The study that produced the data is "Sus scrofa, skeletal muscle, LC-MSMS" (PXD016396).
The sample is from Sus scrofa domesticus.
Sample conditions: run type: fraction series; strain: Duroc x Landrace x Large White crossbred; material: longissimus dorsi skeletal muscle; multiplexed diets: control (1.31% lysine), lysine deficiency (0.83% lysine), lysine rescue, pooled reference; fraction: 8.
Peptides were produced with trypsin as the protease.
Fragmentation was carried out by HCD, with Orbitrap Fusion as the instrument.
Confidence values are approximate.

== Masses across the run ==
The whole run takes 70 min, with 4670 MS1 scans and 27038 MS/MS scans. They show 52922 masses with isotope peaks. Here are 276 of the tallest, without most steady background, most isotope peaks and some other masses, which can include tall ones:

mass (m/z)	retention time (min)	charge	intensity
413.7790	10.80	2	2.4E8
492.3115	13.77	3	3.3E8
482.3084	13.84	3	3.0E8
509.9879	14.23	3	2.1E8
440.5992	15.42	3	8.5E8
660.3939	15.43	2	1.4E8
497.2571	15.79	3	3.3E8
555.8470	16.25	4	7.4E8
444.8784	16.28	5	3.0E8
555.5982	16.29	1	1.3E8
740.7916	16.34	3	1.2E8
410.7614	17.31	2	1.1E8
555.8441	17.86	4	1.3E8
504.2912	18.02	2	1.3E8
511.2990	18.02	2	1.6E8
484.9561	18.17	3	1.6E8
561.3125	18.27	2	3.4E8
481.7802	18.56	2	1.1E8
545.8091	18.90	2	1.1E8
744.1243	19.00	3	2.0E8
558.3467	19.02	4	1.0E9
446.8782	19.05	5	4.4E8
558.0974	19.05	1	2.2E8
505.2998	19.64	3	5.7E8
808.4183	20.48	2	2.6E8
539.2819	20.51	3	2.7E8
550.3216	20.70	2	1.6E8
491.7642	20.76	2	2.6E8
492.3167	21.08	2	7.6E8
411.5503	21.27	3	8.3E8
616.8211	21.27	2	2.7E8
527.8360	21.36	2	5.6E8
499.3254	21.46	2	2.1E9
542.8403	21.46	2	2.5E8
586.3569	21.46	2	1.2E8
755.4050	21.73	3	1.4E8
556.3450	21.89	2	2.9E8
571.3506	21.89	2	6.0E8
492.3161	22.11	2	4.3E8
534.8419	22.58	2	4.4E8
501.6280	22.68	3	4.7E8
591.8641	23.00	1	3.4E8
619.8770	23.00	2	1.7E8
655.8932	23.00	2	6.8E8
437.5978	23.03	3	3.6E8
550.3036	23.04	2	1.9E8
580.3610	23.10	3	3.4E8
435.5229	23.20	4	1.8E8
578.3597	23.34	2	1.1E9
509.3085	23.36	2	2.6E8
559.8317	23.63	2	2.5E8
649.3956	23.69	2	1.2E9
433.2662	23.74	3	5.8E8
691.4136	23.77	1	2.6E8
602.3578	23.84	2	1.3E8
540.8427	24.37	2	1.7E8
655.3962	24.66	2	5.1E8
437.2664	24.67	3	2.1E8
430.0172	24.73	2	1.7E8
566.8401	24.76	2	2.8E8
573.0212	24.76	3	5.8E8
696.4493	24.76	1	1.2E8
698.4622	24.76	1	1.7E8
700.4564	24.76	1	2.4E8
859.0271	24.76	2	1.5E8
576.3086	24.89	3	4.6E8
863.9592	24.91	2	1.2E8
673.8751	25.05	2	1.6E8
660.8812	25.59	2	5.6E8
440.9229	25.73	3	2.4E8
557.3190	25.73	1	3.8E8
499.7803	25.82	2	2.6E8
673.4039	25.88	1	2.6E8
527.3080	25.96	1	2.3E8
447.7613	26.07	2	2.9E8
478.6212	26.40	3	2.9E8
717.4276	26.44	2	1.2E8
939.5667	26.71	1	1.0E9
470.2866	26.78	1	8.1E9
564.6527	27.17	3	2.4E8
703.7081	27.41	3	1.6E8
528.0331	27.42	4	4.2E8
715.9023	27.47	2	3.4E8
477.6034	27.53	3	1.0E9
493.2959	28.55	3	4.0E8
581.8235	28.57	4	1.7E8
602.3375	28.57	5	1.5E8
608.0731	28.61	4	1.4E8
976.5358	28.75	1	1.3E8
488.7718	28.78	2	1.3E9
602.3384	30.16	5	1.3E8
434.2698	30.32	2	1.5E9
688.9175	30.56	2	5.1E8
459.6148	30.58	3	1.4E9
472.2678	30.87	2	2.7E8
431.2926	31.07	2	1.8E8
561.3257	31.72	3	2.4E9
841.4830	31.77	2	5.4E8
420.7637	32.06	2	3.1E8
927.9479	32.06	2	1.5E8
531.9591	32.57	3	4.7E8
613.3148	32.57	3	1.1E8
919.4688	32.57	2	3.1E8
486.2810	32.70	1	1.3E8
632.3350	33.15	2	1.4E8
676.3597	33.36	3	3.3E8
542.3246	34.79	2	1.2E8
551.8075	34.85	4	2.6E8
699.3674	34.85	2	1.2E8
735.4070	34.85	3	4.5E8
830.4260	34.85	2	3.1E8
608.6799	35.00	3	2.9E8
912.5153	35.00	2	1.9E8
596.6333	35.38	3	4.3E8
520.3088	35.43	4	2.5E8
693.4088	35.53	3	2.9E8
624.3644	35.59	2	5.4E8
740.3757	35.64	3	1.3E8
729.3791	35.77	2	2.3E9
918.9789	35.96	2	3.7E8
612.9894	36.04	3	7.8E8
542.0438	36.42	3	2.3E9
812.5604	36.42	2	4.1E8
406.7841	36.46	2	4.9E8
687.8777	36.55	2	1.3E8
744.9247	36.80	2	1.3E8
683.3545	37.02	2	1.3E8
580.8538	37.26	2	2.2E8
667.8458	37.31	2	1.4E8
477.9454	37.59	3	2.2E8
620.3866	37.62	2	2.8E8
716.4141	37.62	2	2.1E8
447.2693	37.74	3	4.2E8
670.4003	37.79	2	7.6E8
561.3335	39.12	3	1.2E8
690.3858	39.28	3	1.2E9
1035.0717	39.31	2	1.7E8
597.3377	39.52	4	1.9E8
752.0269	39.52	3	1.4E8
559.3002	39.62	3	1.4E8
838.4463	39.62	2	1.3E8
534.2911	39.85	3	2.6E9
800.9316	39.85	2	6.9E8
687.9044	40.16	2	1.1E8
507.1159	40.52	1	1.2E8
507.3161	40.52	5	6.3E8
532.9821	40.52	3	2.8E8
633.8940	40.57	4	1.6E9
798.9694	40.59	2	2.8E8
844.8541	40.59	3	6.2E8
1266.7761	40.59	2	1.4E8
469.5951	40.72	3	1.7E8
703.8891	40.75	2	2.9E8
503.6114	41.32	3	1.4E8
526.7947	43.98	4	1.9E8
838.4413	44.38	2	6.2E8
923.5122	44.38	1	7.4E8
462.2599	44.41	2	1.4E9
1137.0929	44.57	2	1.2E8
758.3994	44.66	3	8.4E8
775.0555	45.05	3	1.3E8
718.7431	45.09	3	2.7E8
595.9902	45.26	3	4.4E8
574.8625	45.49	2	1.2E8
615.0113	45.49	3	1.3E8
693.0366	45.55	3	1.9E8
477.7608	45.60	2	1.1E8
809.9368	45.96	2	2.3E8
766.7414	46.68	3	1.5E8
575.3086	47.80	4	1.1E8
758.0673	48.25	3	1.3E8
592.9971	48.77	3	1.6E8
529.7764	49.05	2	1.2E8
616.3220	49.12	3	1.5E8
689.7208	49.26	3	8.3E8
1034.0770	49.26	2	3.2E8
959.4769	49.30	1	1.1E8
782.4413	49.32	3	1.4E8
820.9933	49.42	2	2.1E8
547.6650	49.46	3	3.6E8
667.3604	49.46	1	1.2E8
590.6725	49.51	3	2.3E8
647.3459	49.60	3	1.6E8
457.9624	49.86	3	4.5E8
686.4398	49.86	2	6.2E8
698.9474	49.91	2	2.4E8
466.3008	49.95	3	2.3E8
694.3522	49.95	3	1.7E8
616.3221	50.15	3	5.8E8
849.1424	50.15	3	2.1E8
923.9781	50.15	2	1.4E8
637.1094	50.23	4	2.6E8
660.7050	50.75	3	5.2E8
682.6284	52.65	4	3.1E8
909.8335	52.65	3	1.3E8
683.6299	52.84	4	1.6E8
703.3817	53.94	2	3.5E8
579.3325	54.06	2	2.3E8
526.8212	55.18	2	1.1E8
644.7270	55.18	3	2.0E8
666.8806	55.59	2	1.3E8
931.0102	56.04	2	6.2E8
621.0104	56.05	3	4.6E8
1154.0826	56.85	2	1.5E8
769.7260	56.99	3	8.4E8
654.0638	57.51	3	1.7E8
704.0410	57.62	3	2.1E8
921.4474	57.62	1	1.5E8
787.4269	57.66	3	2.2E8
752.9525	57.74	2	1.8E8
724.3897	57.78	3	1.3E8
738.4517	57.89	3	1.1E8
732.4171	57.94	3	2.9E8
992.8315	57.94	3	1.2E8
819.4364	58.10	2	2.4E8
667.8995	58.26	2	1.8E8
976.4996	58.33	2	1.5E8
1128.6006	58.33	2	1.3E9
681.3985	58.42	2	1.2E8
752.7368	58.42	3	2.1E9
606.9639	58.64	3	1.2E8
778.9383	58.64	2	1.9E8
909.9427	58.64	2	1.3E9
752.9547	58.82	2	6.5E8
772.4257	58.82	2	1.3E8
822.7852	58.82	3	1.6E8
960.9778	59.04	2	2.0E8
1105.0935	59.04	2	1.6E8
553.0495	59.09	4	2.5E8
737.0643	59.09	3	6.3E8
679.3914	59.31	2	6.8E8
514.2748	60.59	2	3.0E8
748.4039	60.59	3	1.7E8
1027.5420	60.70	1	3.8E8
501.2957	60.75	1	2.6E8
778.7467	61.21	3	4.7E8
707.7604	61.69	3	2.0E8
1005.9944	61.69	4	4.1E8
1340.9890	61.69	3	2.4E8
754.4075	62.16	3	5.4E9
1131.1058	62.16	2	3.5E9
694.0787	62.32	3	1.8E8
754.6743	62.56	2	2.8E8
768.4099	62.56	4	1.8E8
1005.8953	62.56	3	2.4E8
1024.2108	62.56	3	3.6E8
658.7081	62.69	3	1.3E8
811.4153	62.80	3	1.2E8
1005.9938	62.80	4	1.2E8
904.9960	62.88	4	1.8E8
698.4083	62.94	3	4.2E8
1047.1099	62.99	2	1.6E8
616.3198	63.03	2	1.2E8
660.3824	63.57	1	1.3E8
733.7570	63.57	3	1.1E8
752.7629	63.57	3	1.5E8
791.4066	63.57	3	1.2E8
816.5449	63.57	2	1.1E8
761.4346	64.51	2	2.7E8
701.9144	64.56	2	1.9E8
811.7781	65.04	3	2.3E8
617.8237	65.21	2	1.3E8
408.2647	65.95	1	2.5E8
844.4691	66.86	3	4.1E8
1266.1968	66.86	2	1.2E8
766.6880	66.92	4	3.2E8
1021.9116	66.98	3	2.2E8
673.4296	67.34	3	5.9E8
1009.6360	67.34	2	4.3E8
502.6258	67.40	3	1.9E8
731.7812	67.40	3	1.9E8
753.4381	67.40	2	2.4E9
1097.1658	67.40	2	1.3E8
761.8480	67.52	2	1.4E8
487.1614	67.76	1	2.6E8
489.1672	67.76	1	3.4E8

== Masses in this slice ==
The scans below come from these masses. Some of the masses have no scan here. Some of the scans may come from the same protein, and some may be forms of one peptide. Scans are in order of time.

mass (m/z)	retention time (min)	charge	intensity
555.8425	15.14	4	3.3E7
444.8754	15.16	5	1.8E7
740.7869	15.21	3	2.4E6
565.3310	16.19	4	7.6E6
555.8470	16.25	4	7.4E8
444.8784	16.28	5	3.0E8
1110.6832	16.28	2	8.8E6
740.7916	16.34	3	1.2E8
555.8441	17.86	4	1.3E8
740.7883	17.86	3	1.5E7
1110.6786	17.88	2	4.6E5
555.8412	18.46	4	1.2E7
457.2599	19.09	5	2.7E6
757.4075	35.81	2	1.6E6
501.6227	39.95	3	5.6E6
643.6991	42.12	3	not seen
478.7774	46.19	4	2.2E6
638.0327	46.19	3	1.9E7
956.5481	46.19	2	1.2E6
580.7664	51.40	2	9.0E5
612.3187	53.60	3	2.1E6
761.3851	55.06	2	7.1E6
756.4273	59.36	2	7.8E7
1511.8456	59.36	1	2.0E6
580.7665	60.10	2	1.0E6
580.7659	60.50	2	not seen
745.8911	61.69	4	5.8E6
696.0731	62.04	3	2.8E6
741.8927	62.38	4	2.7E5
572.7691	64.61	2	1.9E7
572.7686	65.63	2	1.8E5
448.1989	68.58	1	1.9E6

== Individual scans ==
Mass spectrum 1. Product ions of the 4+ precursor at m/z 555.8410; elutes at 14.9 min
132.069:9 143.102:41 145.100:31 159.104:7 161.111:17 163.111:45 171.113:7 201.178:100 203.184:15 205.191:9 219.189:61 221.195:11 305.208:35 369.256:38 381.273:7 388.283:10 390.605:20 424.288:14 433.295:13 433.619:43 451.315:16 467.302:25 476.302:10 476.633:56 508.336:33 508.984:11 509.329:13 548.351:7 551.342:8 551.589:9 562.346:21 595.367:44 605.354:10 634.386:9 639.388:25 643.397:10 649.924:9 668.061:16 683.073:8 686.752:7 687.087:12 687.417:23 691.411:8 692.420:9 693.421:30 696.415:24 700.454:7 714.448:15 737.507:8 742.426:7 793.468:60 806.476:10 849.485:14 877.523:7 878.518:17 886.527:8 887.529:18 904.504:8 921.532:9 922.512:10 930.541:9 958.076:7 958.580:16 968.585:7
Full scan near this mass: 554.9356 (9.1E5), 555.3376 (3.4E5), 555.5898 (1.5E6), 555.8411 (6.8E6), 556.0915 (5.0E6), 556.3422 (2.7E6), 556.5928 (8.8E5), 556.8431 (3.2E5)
Peptide call: [+304.2054]-K[+304.2054]K[+304.2054]EEPTSGK[+304.2054]
Conf.: high
Assigned peaks:
- cleaved tag, 305.208
- b1++, 369.256
- b2+++, 390.605
- b3+++, 433.619
- y1, 451.315
- b4+++, 476.633
- y2, 508.336
- b5+++, 508.984
- precursor-H2O++++, 551.342
- precursor-NH3++++, 551.589
- y3, 595.367
- b3++, 649.924
- y4, 696.415
- b4++, 714.448
- b1, 737.507
- y8++, 742.426
- y5, 793.468
- y6-H2O, 904.504
- y6, 922.512

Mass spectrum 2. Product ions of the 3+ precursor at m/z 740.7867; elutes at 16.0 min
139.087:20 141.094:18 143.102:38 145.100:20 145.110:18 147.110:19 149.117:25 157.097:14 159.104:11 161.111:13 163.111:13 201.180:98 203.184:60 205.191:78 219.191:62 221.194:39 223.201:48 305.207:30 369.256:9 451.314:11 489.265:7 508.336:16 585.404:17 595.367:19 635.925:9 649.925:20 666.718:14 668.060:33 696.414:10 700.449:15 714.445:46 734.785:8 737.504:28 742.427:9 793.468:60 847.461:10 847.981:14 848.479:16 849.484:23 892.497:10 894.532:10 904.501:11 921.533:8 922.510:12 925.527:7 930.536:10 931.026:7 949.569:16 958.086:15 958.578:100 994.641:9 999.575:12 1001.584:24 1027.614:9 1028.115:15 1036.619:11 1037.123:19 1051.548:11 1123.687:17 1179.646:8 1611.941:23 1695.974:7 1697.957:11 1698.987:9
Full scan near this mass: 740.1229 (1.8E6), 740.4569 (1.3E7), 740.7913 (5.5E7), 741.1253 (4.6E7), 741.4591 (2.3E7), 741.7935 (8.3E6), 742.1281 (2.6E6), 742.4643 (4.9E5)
Same neutral mass as scan 1, at another charge. The peaks in common include that scan's b4++, y1, y2, y3, y4, y5, y6 and y8++.
Peptide call: [+304.2054]-K[+304.2054]K[+304.2054]EEPTSGK[+304.2054]
Conf.: high
Assigned peaks:
- cleaved tag, 305.207
- b1++, 369.256
- y1, 451.314
- y2, 508.336
- b2++, 585.404
- y3, 595.367
- b3++, 649.925
- y4, 696.414
- b4++, 714.445
- precursor-H2O+++, 734.785
- b1, 737.504
- y8++, 742.427
- y5, 793.468
- y6-H2O, 904.501
- y6, 922.510
- y7, 1051.548
- b7-NH3, 1695.974

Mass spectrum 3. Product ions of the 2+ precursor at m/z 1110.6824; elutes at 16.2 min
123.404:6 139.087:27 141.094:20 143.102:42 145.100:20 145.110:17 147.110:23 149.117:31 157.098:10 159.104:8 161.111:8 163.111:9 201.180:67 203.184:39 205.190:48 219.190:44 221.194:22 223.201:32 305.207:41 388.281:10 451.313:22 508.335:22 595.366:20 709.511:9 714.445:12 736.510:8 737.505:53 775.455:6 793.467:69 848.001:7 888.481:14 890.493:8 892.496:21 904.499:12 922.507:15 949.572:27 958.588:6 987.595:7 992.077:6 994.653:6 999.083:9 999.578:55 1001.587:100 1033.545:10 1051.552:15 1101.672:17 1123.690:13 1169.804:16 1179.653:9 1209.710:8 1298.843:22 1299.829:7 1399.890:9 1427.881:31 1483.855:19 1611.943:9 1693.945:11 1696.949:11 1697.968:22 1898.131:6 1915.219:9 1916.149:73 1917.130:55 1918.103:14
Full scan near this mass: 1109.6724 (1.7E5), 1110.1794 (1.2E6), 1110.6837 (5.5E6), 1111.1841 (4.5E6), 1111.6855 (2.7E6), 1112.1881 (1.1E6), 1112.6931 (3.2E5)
Same neutral mass as scan 2, at another charge and at about the same time. The peaks in common include that scan's b1, b4++, y1, y2, y3, y5, y6 and y7.
Peptide call: [+304.2054]-K[+304.2054]K[+304.2054]EEPTSGK[+304.2054]
Conf.: high
Assigned peaks:
- cleaved tag, 305.207
- y1, 451.313
- y2, 508.335
- y3, 595.366
- a1, 709.511
- b4++, 714.445
- b1, 737.505
- y5-H2O, 775.455
- y5, 793.467
- b7-H2O++, 848.001
- y6-H2O, 904.499
- y6, 922.507
- y7-H2O, 1033.545
- y7, 1051.552
- precursor-H2O++, 1101.672
- b2, 1169.804
- b3, 1298.843
- a4, 1399.890
- b4, 1427.881
- y8, 1483.855

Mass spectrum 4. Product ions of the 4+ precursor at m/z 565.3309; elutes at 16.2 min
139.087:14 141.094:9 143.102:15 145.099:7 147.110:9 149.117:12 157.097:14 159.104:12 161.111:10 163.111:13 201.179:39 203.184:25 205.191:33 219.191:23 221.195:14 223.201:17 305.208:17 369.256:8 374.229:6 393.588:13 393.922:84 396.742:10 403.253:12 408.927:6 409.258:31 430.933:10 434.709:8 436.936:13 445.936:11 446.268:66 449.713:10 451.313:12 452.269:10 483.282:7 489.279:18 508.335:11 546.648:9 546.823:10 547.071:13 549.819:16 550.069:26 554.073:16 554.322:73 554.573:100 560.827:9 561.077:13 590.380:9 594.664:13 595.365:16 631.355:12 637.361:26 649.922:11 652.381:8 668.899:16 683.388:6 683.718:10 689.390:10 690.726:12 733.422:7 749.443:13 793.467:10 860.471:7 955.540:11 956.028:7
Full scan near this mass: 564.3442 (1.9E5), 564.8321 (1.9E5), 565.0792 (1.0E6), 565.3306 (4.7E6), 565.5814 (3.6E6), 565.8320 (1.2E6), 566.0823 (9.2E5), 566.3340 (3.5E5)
Compared with scan 3, the neutral mass is about 37.94 Da heavier. The peaks in common include that scan's y1, y2, y3 and y5. Moved by the same mass, divided by the ion's charge: that scan's b4++ to 733.422.
Peptide call: [+304.2054]-K[+304.2054]K[+304.2054]EEPTSGK[+304.2054] plus a calcium ion in place of two protons (+37.947 Da), site not determined
Conf.: fairly high
Assigned peaks:
- cleaved tag, 305.208
- b1++, 369.256
- b3+++, 446.268
- y1, 451.313
- b4+++, 489.279
- y2, 508.335
- precursor-H2O++++, 560.827
- precursor-NH3++++, 561.077
- y3, 595.365
- b3++, 668.899
- b4++, 733.422
- y5, 793.467

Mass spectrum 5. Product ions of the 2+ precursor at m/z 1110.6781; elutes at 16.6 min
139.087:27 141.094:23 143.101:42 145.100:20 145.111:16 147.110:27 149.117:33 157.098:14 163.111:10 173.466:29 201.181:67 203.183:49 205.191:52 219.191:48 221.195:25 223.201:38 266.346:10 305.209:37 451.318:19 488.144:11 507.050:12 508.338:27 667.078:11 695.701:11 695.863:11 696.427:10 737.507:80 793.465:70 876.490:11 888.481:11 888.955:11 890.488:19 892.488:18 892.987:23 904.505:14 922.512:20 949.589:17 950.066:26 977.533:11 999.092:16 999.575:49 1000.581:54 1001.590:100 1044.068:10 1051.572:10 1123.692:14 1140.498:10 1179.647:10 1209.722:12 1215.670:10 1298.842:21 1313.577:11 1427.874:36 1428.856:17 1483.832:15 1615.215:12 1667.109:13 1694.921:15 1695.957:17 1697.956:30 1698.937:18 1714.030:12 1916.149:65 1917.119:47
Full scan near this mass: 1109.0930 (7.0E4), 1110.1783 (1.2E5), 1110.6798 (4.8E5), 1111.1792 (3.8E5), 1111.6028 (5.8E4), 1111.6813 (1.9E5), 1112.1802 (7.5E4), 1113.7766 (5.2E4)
The same neutral mass as scan 2, at another charge. Recurring here: that scan's b1, y1, y2, y4, y5, y6 and y7.
Peptide call: [+304.2054]-K[+304.2054]K[+304.2054]EEPTSGK[+304.2054]
Conf.: high
Assigned peaks:
- cleaved tag, 305.209
- y1, 451.318
- y2, 508.338
- y4, 696.427
- b1, 737.507
- y5, 793.465
- y6-H2O, 904.505
- y6, 922.512
- y7, 1051.572
- b3, 1298.842
- b4, 1427.874
- y8, 1483.832

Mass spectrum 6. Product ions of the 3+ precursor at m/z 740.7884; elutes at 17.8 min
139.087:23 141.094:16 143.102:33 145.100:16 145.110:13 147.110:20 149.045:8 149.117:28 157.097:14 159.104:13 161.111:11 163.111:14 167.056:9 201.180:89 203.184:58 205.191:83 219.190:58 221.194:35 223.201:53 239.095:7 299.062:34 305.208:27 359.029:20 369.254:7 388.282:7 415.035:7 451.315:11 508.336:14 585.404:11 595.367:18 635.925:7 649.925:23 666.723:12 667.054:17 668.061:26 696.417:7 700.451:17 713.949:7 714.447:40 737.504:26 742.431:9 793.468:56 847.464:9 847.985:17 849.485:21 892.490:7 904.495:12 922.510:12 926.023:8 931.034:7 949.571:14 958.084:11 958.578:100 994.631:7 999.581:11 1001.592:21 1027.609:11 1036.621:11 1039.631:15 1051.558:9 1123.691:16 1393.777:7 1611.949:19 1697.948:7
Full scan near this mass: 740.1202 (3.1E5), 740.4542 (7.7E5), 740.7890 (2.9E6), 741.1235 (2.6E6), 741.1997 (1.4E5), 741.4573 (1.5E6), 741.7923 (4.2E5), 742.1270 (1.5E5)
Same neutral mass as scan 5, in a different charge state. Shared peaks include scan 5's b1, y1, y2, y4, y5, y6 and y7.
Peptide call: [+304.2054]-K[+304.2054]K[+304.2054]EEPTSGK[+304.2054]
Conf.: high
Assigned peaks:
- cleaved tag, 305.208
- b1++, 369.254
- y1, 451.315
- y2, 508.336
- b2++, 585.404
- y3, 595.367
- b3++, 649.925
- y4, 696.417
- b4++, 714.447
- b1, 737.504
- y8++, 742.431
- y5, 793.468
- y6-H2O, 904.495
- y6, 922.510
- y7, 1051.558

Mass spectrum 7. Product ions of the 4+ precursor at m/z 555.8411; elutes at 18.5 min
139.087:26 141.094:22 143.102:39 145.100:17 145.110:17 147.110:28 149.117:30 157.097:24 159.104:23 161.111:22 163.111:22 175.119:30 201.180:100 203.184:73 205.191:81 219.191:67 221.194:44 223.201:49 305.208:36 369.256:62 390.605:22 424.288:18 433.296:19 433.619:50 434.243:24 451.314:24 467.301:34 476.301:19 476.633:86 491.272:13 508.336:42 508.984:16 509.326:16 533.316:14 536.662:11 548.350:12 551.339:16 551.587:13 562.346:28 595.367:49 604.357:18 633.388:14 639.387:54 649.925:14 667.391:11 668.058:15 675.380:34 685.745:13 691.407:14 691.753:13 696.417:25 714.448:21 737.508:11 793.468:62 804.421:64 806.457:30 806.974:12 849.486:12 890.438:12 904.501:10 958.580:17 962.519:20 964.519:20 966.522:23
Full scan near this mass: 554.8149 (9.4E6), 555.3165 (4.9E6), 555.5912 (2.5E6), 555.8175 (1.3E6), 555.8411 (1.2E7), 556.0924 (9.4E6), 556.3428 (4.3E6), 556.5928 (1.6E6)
The same precursor as scan 1, but 4 min later. The peaks in common include scan 1's b4++, b4+++, b5+++, y1, y2, y3, y4 and y5.
Peptide call: [+304.2054]-K[+304.2054]K[+304.2054]EEPTSGK[+304.2054]
Conf.: high
Assigned peaks:
- cleaved tag, 305.208
- b1++, 369.256
- b2+++, 390.605
- b3+++, 433.619
- y1, 451.314
- b4+++, 476.633
- y2, 508.336
- b5+++, 508.984
- precursor-H2O++++, 551.339
- precursor-NH3++++, 551.587
- y3, 595.367
- b3++, 649.925
- y4, 696.417
- b4++, 714.448
- b1, 737.508
- y5, 793.468
- y6-H2O, 904.501

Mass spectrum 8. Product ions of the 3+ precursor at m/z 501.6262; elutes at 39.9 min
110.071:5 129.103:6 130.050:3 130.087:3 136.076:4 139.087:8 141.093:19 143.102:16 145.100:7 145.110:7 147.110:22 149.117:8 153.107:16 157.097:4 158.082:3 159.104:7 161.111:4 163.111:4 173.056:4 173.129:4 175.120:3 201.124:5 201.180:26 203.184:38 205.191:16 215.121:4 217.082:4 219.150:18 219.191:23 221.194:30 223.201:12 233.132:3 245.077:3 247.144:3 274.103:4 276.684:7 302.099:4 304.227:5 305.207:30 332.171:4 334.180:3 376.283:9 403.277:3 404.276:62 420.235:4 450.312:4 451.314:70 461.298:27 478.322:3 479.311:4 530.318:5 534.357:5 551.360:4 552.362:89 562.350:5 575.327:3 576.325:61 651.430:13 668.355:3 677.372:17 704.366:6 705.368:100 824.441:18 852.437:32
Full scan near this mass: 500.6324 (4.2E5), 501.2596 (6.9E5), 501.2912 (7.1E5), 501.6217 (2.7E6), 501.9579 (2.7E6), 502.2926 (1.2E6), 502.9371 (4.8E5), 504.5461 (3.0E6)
Peptide call: [+304.2054]-VGN[+0.9840]EFVTK[+304.2054]
Conf.: high
Assigned peaks:
- internal GN[+0.9840], 173.056
- internal VT, 201.124
- internal N[+0.9840]E-CO, 217.082
- internal N[+0.9840]E, 245.077
- internal FV, 247.144
- y2++, 276.684
- internal GN[+0.9840]E, 302.099
- a1, 376.283
- b1, 404.276
- y1, 451.314
- b2, 461.298
- y2-H2O, 534.357
- y2, 552.362
- b3, 576.325
- y3, 651.430
- a4, 677.372
- b4, 705.368
- a5, 824.441
- b5, 852.437

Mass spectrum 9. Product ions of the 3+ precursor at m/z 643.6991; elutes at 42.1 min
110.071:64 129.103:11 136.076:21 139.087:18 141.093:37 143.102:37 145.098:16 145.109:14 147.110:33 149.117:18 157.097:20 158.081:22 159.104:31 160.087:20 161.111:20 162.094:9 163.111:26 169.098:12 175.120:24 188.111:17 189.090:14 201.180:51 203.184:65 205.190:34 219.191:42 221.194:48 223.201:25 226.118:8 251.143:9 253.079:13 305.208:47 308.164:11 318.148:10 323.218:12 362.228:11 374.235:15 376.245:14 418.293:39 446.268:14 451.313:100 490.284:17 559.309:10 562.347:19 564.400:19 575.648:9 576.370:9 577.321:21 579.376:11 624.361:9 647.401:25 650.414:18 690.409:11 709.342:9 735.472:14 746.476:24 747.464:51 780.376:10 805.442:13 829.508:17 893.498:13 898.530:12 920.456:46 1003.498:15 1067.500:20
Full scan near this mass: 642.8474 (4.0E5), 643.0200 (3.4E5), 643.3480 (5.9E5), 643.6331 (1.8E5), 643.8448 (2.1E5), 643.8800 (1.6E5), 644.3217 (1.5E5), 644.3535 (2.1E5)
Peptide call: [+304.2054]-LTGAVM[+15.9949]HYGNLK[+304.2054] via the M+1 peak
Conf.: high
Assigned peaks:
- imm(H), 110.071
- imm(Y), 136.076
- internal AVM[+15.9949], 318.148
- b1, 418.293
- y1, 451.313
- y2, 564.400
- b3, 576.370
- b4, 647.401
- y4, 735.472
- b5, 746.476
- b6-CH4SO, 829.508
- b6, 893.498
- y5, 898.530

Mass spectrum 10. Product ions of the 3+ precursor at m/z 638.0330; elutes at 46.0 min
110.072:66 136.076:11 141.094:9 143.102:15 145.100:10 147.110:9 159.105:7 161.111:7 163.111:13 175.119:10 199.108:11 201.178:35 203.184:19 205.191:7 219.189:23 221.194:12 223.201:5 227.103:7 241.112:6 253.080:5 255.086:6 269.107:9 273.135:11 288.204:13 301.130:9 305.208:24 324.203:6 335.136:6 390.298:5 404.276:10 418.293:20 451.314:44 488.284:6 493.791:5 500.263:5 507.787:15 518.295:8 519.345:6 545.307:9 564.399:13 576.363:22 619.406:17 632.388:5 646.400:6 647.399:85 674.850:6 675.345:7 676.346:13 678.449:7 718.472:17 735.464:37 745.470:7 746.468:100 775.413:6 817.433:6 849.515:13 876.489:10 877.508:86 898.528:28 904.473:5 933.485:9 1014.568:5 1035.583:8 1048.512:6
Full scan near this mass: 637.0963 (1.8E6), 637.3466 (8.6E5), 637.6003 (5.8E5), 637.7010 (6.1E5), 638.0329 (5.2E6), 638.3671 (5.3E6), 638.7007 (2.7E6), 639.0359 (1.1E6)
Peptide call: [+304.2054]-LTGAVMHYGNLK[+304.2054]
Conf.: high
Assigned peaks:
- imm(H), 110.072
- imm(Y), 136.076
- internal MH-CO, 241.112
- internal MH, 269.107
- internal HY-CO, 273.135
- internal HY, 301.130
- internal YGN, 335.136
- a1, 390.298
- b1, 418.293
- y1, 451.314
- b7++, 507.787
- y6++, 518.295
- b2, 519.345
- y2, 564.399
- b3, 576.363
- a4, 619.406
- b4, 647.399
- b10++, 674.850
- y3, 678.449
- a5, 718.472
- y4, 735.464
- b5, 746.468
- a6, 849.515
- b6, 877.508
- y5, 898.528
- b7, 1014.568
- y6, 1035.583

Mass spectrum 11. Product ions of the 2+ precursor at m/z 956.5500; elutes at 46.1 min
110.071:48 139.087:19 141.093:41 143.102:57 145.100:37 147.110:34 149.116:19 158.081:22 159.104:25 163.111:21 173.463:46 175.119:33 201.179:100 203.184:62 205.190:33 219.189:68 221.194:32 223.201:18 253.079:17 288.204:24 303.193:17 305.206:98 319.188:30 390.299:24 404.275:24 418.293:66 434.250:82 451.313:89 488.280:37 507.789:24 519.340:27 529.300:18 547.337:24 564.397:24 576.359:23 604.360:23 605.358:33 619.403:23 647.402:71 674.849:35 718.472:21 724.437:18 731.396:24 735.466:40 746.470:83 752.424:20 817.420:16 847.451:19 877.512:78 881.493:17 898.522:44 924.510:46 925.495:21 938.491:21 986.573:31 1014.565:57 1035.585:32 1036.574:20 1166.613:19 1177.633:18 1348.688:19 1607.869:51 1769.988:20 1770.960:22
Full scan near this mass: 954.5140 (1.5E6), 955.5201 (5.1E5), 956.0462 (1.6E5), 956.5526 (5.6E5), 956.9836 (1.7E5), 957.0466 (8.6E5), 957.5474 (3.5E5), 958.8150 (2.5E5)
The same neutral mass as scan 10, at another charge and at about the same time. Recurring here: that scan's b7, b7++, b10++, y1, y2, y4, y5 and y6.
Peptide call: [+304.2054]-LTGAVMHYGNLK[+304.2054]
Conf.: high
Assigned peaks:
- imm(H), 110.071
- a1, 390.299
- b1, 418.293
- y1, 451.313
- b7++, 507.789
- b2, 519.340
- y2, 564.397
- b3, 576.359
- a4, 619.403
- b4, 647.402
- b10++, 674.849
- a5, 718.472
- b11++, 731.396
- y4, 735.466
- b5, 746.470
- b6, 877.512
- y5-NH3, 881.493
- y5, 898.522
- a7, 986.573
- b7, 1014.565
- y6, 1035.585
- y7, 1166.613
- b8, 1177.633
- b10, 1348.688

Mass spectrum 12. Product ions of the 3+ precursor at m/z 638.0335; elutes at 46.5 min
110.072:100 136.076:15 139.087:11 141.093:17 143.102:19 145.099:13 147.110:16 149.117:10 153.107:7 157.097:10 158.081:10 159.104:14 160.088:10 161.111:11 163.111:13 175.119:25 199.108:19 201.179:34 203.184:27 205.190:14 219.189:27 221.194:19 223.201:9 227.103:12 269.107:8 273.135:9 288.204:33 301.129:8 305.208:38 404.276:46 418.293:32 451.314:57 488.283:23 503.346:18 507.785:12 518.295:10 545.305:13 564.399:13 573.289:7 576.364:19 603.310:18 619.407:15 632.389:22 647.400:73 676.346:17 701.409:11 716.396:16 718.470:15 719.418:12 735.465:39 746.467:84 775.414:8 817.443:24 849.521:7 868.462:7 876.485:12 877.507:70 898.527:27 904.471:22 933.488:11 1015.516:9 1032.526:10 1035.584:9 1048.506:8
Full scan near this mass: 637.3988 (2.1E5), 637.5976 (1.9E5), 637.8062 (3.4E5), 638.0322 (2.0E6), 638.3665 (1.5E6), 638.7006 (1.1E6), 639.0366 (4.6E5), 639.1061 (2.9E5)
The same precursor as scan 10. Recurring here: scan 10's b6, b7++, y1, y2, y4, y5, y6 and y6++.
Peptide call: [+304.2054]-LTGAVMHYGNLK[+304.2054]
Conf.: high
Assigned peaks:
- imm(H), 110.072
- imm(Y), 136.076
- internal MH, 269.107
- internal HY-CO, 273.135
- internal HY, 301.129
- b1, 418.293
- y1, 451.314
- b7++, 507.785
- y6++, 518.295
- y2, 564.399
- b3, 576.364
- a4, 619.407
- b4, 647.400
- a5, 718.470
- y4, 735.465
- b5, 746.467
- b6, 877.507
- y5, 898.527
- y6, 1035.584

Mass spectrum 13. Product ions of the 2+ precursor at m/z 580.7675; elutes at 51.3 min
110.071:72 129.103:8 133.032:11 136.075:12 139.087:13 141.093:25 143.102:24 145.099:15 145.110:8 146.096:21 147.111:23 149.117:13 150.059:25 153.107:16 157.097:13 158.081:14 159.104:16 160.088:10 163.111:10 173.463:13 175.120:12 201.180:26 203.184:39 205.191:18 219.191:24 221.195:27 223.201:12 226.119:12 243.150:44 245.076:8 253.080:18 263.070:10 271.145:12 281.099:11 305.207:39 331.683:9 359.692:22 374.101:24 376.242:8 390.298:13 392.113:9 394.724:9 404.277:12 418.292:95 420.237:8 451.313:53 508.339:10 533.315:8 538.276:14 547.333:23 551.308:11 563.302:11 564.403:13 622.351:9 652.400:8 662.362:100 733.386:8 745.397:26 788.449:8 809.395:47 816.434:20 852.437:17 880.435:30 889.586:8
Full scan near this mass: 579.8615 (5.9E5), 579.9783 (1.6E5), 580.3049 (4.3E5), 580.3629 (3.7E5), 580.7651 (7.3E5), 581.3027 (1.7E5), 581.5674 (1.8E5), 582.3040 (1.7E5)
Peptide call: [+304.2054]-IEDM[+15.9949]AMM
Conf.: low
Competing matches: [+304.2054]-LEDM[+15.9949]AMM - low
These differ only by I and L, which have the same mass.
Assigned peaks under the best match:
- y1, 150.059
- y2, 281.099
- a1, 390.298
- b1, 418.292
- b2, 547.333
- b3, 662.362
- b4-CH4SO, 745.397
- b4, 809.395
- b5-CH4SO, 816.434
- a5, 852.437
- b5, 880.435

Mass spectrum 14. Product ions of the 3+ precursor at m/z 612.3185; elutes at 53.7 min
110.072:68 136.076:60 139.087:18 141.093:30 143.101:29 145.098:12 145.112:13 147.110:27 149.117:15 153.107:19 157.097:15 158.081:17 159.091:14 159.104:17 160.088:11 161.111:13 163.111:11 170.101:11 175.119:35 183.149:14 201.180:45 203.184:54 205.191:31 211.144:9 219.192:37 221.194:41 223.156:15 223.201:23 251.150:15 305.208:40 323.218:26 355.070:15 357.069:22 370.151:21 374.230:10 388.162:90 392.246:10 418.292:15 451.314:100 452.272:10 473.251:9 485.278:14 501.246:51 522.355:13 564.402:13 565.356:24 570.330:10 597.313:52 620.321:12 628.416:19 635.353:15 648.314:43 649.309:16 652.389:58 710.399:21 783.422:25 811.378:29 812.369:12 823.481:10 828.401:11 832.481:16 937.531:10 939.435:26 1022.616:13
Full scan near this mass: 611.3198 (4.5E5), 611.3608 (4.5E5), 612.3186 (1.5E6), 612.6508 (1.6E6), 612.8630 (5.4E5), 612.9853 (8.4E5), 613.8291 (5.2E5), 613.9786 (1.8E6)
Peptide call: SYHIFYQIMSNK[+304.2054]
Conf.: high
Assigned peaks:
- imm(H), 110.072
- imm(Y), 136.076
- b3-H2O, 370.151
- b3, 388.162
- y1, 451.314
- a4, 473.251
- b4, 501.246
- y2, 565.356
- a5, 620.321
- b5, 648.314
- y3, 652.389
- y4, 783.422
- b6, 811.378
- b7, 939.435

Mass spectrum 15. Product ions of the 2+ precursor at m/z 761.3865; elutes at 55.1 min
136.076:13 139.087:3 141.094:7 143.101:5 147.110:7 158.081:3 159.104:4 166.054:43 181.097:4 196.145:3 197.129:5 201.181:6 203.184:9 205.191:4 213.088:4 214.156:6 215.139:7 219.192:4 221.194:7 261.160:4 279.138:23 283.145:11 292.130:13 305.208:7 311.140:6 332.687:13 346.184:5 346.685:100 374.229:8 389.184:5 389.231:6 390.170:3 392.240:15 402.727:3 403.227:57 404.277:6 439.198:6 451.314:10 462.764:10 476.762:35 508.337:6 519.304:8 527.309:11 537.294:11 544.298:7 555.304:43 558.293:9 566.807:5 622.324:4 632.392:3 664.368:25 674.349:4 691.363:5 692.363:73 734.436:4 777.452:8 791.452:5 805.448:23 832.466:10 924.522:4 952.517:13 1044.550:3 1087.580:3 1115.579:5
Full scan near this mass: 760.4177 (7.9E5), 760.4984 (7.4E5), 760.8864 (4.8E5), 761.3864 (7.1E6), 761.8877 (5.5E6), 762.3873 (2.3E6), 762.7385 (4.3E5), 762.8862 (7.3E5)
Peptide call: [+304.2054]-SYHIFYQIM[+15.9949]
Conf.: high
Assigned peaks:
- imm(Y), 136.076
- y1, 166.054
- y2-CH4SO, 215.139
- internal IF, 261.160
- y2, 279.138
- internal FY-CO, 283.145
- internal YQ, 292.130
- internal FY, 311.140
- y3-H2O, 389.184
- y3-NH3, 390.170
- b1, 392.240
- b4++, 403.227
- internal FYQ, 439.198
- b5++, 476.762
- a2, 527.309
- b2-H2O, 537.294
- b2, 555.304
- b6++, 558.293
- b7++, 622.324
- a3, 664.368
- b3-H2O, 674.349
- b3, 692.363
- a4, 777.452
- b4, 805.448
- a5, 924.522
- b5, 952.517
- a6, 1087.580
- b6, 1115.579

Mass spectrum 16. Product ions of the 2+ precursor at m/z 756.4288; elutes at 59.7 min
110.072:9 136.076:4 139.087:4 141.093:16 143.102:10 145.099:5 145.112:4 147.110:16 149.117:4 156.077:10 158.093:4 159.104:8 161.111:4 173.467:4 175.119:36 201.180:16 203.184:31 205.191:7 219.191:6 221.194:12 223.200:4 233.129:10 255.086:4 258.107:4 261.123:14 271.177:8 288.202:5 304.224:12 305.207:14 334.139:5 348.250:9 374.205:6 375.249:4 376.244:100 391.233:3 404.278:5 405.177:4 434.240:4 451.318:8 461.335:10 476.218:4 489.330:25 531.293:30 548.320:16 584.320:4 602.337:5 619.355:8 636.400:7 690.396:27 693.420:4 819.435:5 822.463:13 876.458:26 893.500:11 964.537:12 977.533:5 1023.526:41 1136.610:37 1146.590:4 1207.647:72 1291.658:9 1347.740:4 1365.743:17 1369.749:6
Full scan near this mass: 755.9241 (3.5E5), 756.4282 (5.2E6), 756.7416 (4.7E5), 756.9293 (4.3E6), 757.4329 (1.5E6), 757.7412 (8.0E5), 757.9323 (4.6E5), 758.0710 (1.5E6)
Peptide call: [+304.2054]-AIFGEAAPYLR
Conf.: high
Assigned peaks:
- imm(Y), 136.076
- y1-NH3, 158.093
- y1, 175.119
- internal PY-CO, 233.129
- internal GEA, 258.107
- internal PY, 261.123
- y2-NH3, 271.177
- y2, 288.202
- internal FGE, 334.139
- a1, 348.250
- internal PYL, 374.205
- b1, 376.244
- internal FGEA, 405.177
- y3-NH3, 434.240
- a2, 461.335
- b2, 489.330
- y4-NH3, 531.293
- y4, 548.320
- y5-NH3, 602.337
- y5, 619.355
- b3, 636.400
- y6, 690.396
- b4, 693.420
- y7, 819.435
- b5, 822.463
- y8, 876.458
- b6, 893.500
- b7, 964.537
- y9, 1023.526
- y10, 1136.610

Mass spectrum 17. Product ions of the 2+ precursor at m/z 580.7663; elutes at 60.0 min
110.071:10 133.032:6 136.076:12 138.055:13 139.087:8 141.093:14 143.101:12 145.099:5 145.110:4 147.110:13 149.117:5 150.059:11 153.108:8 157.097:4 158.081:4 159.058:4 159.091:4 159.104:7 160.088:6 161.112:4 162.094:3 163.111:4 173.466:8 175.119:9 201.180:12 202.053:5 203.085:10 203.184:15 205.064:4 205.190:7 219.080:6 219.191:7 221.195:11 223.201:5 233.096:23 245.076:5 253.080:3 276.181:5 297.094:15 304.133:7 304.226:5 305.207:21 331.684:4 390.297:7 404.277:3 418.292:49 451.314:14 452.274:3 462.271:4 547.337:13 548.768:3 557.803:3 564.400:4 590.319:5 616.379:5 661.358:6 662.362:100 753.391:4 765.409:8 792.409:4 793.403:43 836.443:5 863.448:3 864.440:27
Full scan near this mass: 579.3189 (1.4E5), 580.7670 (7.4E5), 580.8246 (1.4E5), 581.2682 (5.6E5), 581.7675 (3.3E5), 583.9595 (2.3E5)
Peptide call: [+304.2054]-IEDMAM[+15.9949]M
Conf.: low
Competing matches: [+304.2054]-LEDMAM[+15.9949]M - low
These differ only by I and L, which have the same mass.
Assigned peaks under the best match:
- y1, 150.059
- internal MA, 203.085
- internal AM[+15.9949], 219.080
- y2-CH4SO, 233.096
- internal ED, 245.076
- y2, 297.094
- y3-CH4SO, 304.133
- a1, 390.297
- b1, 418.292
- b2, 547.337
- precursor-CH4SO++, 548.768
- b3, 662.362
- a4, 765.409
- b4, 793.403
- a5, 836.443
- b5, 864.440

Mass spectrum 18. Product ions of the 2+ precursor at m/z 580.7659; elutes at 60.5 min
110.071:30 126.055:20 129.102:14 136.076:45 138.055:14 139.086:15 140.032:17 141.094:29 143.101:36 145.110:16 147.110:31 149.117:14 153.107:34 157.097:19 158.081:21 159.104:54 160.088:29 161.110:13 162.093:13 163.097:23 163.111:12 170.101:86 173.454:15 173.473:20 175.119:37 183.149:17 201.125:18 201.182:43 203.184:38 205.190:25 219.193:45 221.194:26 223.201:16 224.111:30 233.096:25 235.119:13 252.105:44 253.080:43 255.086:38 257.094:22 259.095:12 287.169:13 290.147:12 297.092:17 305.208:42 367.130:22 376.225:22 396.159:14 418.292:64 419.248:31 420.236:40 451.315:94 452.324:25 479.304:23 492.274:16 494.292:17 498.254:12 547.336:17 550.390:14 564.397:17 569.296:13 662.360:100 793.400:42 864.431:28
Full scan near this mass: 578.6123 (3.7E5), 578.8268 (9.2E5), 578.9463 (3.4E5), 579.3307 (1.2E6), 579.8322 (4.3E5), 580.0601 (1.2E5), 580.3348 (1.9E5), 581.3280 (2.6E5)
Peptide call: [+304.2054]-IEDMAM[+15.9949]M
Conf.: very low
Competing matches: [+304.2054]-LEDMAM[+15.9949]M - very low; [+304.2054]-IEDMAMM[+15.9949] - very low
Assigned peaks under the best match:
- y2, 297.092
- cleaved tag, 305.208
- b1, 418.292
- b2, 547.336
- b3, 662.360
- b4, 793.400
- b5, 864.431

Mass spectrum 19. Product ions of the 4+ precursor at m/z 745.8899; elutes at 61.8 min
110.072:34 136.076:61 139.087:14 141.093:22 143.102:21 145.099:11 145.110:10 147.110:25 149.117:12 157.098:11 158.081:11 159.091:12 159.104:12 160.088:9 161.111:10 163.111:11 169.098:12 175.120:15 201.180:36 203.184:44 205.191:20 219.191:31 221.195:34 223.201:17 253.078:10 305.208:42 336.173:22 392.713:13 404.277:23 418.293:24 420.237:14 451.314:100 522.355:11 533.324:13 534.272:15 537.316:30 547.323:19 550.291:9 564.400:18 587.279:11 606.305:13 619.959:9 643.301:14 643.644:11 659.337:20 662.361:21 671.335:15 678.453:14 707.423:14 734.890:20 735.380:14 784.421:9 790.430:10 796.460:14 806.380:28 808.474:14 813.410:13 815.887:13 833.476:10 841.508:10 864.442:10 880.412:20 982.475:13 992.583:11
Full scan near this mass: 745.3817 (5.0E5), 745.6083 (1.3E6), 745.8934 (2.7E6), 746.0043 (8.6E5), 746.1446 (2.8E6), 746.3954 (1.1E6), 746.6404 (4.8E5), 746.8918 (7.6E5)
Peptide call: [+304.2054]-IEDMAM[+15.9949]MTHLHEPAVLYNLK[+304.2054]
Conf.: low
Competing matches: [+304.2054]-IEDMAMM[+15.9949]THLHEPAVLYNLK[+304.2054] - low
Same sequence; the site is what is uncertain.
Assigned peaks under the best match:
- imm(H), 110.072
- imm(Y), 136.076
- b1, 418.293
- y1, 451.314
- y2, 564.400
- b12+++, 587.279
- b14+++, 643.301
- b3, 662.361
- y3, 678.453
- b18+++, 806.380
- b11++, 815.887
- y4, 841.508
- b5, 864.442
- b12++, 880.412

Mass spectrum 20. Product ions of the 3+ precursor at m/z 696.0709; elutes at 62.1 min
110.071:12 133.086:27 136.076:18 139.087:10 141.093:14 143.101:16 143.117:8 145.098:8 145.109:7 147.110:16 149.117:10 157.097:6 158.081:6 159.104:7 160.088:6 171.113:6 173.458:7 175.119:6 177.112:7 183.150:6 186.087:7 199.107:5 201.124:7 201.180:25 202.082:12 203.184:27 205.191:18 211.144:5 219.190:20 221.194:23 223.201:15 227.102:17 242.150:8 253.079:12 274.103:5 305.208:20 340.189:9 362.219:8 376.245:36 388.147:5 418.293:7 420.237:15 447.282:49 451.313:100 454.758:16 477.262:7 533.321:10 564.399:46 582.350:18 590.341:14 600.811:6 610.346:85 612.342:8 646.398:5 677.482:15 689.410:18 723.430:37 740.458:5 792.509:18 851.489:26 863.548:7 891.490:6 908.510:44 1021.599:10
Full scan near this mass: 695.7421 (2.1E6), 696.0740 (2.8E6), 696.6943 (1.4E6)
Peptide call: [+304.2054]-AAYLQGLNSADLLK[+304.2054] via the M+1 peak
Conf.: low
Competing matches: [+304.2054]-AAYLQGLN[+0.9840]SADLLK[+304.2054] - low
The extra dalton could be deamidation or an isotope peak.
Assigned peaks under the best match:
- imm(Y), 136.076
- internal GL-CO, 143.117
- internal GL, 171.113
- internal QG, 186.087
- internal NS, 202.082
- internal LQ, 242.150
- internal SAD, 274.103
- b1, 376.245
- internal NSAD, 388.147
- b2, 447.282
- y1, 451.313
- y2, 564.399
- a3, 582.350
- b3, 610.346
- y3, 677.482
- b4, 723.430
- y4, 792.509
- b5, 851.489
- y5, 863.548
- b6-NH3, 891.490
- b6, 908.510
- b7, 1021.599

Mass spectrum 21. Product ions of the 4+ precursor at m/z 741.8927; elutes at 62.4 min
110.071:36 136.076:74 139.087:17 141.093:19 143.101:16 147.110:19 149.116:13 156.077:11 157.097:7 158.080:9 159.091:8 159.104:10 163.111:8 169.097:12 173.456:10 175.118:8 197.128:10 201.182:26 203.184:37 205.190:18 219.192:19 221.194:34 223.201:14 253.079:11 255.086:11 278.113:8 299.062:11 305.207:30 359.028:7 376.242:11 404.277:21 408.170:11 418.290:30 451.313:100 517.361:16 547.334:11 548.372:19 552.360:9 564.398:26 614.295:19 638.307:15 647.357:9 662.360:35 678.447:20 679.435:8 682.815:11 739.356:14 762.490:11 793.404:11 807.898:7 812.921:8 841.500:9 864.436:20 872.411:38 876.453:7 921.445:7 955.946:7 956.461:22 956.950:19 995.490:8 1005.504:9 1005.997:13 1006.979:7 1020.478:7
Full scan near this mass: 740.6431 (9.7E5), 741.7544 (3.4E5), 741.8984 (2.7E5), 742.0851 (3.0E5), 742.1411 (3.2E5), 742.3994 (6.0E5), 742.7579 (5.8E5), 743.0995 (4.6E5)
Peptide call: [+304.2054]-IEDMAMMTHLHEPAVLYNLK[+304.2054]
Conf.: high
Assigned peaks:
- imm(H), 110.071
- imm(Y), 136.076
- internal PA, 169.097
- internal YN, 278.113
- b1, 418.290
- y1, 451.313
- b2, 547.334
- y2, 564.398
- b13+++, 614.295
- b3, 662.360
- y3, 678.447
- b9++, 682.815
- b10++, 739.356
- b4, 793.404
- b11++, 807.898
- y4, 841.500
- b5, 864.436
- b12++, 872.411
- b14++, 956.461
- b6, 995.490
- b15++, 1005.997

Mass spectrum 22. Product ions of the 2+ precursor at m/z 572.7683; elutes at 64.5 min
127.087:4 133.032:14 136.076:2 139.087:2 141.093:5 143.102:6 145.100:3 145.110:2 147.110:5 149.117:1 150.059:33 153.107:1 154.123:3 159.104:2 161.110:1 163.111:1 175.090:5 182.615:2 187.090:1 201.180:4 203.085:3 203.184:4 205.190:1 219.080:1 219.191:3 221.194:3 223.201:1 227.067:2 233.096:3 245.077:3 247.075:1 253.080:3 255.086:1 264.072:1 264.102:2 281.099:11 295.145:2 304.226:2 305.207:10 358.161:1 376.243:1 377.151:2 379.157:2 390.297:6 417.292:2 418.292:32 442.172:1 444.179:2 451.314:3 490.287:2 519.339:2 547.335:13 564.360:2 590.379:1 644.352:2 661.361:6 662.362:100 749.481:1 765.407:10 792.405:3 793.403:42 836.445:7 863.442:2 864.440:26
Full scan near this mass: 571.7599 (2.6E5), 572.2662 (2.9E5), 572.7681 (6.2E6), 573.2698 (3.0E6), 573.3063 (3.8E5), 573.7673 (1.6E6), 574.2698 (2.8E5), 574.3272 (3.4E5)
Peptide call: [+304.2054]-IEDMAMM
Conf.: low
Competing matches: [+304.2054]-LEDMAMM - low
These differ only by I and L, which have the same mass.
Assigned peaks under the best match:
- y1, 150.059
- internal MA-CO, 175.090
- internal MA, 203.085
- internal DM-CO, 219.080
- internal ED-H2O, 227.067
- internal ED, 245.077
- internal DM, 247.075
- y2, 281.099
- a1, 390.297
- b1, 418.292
- a2, 519.339
- b2, 547.335
- b3-H2O, 644.352
- b3, 662.362
- a4, 765.407
- b4, 793.403
- a5, 836.445
- b5, 864.440

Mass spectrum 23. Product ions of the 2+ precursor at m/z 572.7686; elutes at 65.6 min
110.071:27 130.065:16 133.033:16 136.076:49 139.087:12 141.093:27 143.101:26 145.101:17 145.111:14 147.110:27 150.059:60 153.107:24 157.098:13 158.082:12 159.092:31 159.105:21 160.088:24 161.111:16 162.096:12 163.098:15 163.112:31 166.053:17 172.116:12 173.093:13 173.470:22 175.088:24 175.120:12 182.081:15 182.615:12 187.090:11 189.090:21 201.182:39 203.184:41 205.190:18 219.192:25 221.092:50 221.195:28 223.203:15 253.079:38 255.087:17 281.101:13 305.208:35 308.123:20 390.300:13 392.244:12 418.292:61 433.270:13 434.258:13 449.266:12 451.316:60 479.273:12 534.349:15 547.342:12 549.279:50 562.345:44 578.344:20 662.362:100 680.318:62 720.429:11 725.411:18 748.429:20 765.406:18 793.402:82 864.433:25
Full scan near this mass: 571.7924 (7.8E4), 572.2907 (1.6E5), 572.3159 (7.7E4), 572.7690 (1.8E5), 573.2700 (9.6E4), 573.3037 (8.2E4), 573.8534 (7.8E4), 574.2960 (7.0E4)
Peptide call: [+304.2054]-IEDMAMM
Conf.: low
Competing matches: [+304.2054]-LEDMAMM - low
These differ only by I and L, which have the same mass.
Assigned peaks under the best match:
- y1, 150.059
- y2, 281.101
- a1, 390.300
- b1, 418.292
- b2, 547.342
- b3, 662.362
- a4, 765.406
- b4, 793.402
- b5, 864.433

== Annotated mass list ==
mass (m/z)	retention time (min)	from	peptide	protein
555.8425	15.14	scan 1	[+304.2054]-K[+304.2054]K[+304.2054]EEPTSGK[+304.2054]	MYH1 (or a close relative)
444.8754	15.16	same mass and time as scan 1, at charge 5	[+304.2054]-K[+304.2054]K[+304.2054]EEPTSGK[+304.2054]	MYH1 (or a close relative)
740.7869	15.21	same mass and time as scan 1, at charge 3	[+304.2054]-K[+304.2054]K[+304.2054]EEPTSGK[+304.2054]	MYH1 (or a close relative)
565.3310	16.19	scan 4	[+304.2054]-K[+304.2054]K[+304.2054]EEPTSGK[+304.2054], carrying a calcium ion in place of two protons (+37.947 Da) at an undetermined site	MYH1 (or a close relative)
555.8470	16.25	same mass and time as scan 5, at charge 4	[+304.2054]-K[+304.2054]K[+304.2054]EEPTSGK[+304.2054]	MYH1 (or a close relative)
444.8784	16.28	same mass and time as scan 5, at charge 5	[+304.2054]-K[+304.2054]K[+304.2054]EEPTSGK[+304.2054]	MYH1 (or a close relative)
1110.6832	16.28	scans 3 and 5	[+304.2054]-K[+304.2054]K[+304.2054]EEPTSGK[+304.2054]	MYH1 (or a close relative)
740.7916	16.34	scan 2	[+304.2054]-K[+304.2054]K[+304.2054]EEPTSGK[+304.2054]	MYH1 (or a close relative)
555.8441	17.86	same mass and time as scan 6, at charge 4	[+304.2054]-K[+304.2054]K[+304.2054]EEPTSGK[+304.2054]	MYH1 (or a close relative)
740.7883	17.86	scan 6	[+304.2054]-K[+304.2054]K[+304.2054]EEPTSGK[+304.2054]	MYH1 (or a close relative)
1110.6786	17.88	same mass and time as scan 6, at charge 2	[+304.2054]-K[+304.2054]K[+304.2054]EEPTSGK[+304.2054]	MYH1 (or a close relative)
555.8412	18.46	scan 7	[+304.2054]-K[+304.2054]K[+304.2054]EEPTSGK[+304.2054]	MYH1 (or a close relative)
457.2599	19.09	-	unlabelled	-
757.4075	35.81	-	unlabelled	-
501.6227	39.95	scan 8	[+304.2054]-VGN[+0.9840]EFVTK[+304.2054]	MYH1 (or a close relative)
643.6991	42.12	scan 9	[+304.2054]-LTGAVM[+15.9949]HYGNLK[+304.2054] via the M+1 peak	MYH1 (or a close relative)
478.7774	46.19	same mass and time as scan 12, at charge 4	[+304.2054]-LTGAVMHYGNLK[+304.2054]	MYH1 (or a close relative)
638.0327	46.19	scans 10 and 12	[+304.2054]-LTGAVMHYGNLK[+304.2054]	MYH1 (or a close relative)
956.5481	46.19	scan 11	[+304.2054]-LTGAVMHYGNLK[+304.2054]	MYH1 (or a close relative)
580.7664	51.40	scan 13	[+304.2054]-IEDM[+15.9949]AMM (I or L uncertain)	MYH1 (or a close relative)
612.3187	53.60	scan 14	SYHIFYQIMSNK[+304.2054]	MYH1 (or a close relative)
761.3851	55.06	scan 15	[+304.2054]-SYHIFYQIM[+15.9949]	MYH1 (or a close relative)
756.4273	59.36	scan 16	[+304.2054]-AIFGEAAPYLR	MYH1 (or a close relative)
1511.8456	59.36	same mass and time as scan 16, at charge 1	[+304.2054]-AIFGEAAPYLR	MYH1 (or a close relative)
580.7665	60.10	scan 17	[+304.2054]-IEDMAM[+15.9949]M (I or L uncertain)	MYH1 (or a close relative)
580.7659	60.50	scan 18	[+304.2054]-IEDMAM[+15.9949]M (only a guess)	MYH1 (or a close relative), if the peptide is right
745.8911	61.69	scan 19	[+304.2054]-IEDMAM[+15.9949]MTHLHEPAVLYNLK[+304.2054] (site uncertain)	MYH1 (or a close relative)
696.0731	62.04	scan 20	[+304.2054]-AAYLQGLNSADLLK[+304.2054] via the M+1 peak (uncertain)	MYH1 (or a close relative)
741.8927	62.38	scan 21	[+304.2054]-IEDMAMMTHLHEPAVLYNLK[+304.2054]	MYH1 (or a close relative)
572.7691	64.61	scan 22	[+304.2054]-IEDMAMM (I or L uncertain)	MYH1 (or a close relative)
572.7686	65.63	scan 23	[+304.2054]-IEDMAMM (I or L uncertain)	MYH1 (or a close relative)
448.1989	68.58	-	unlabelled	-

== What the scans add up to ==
- Scans 1, 2, 3, 4, 5, 6, 7, 8, 9, 10, 11, 12, 13, 14, 15, 16, 17, 19, 20, 21, 22 and 23: 9 peptides of Myosin-1 (MYH1, Q9TV61). These scans cover residues 8-18, 88-107, 206-214, 285-296, 355-366, 387-400 and 409-416 of its 1939 residues. Each could also come from a close relative. Scan 18 may belong here too.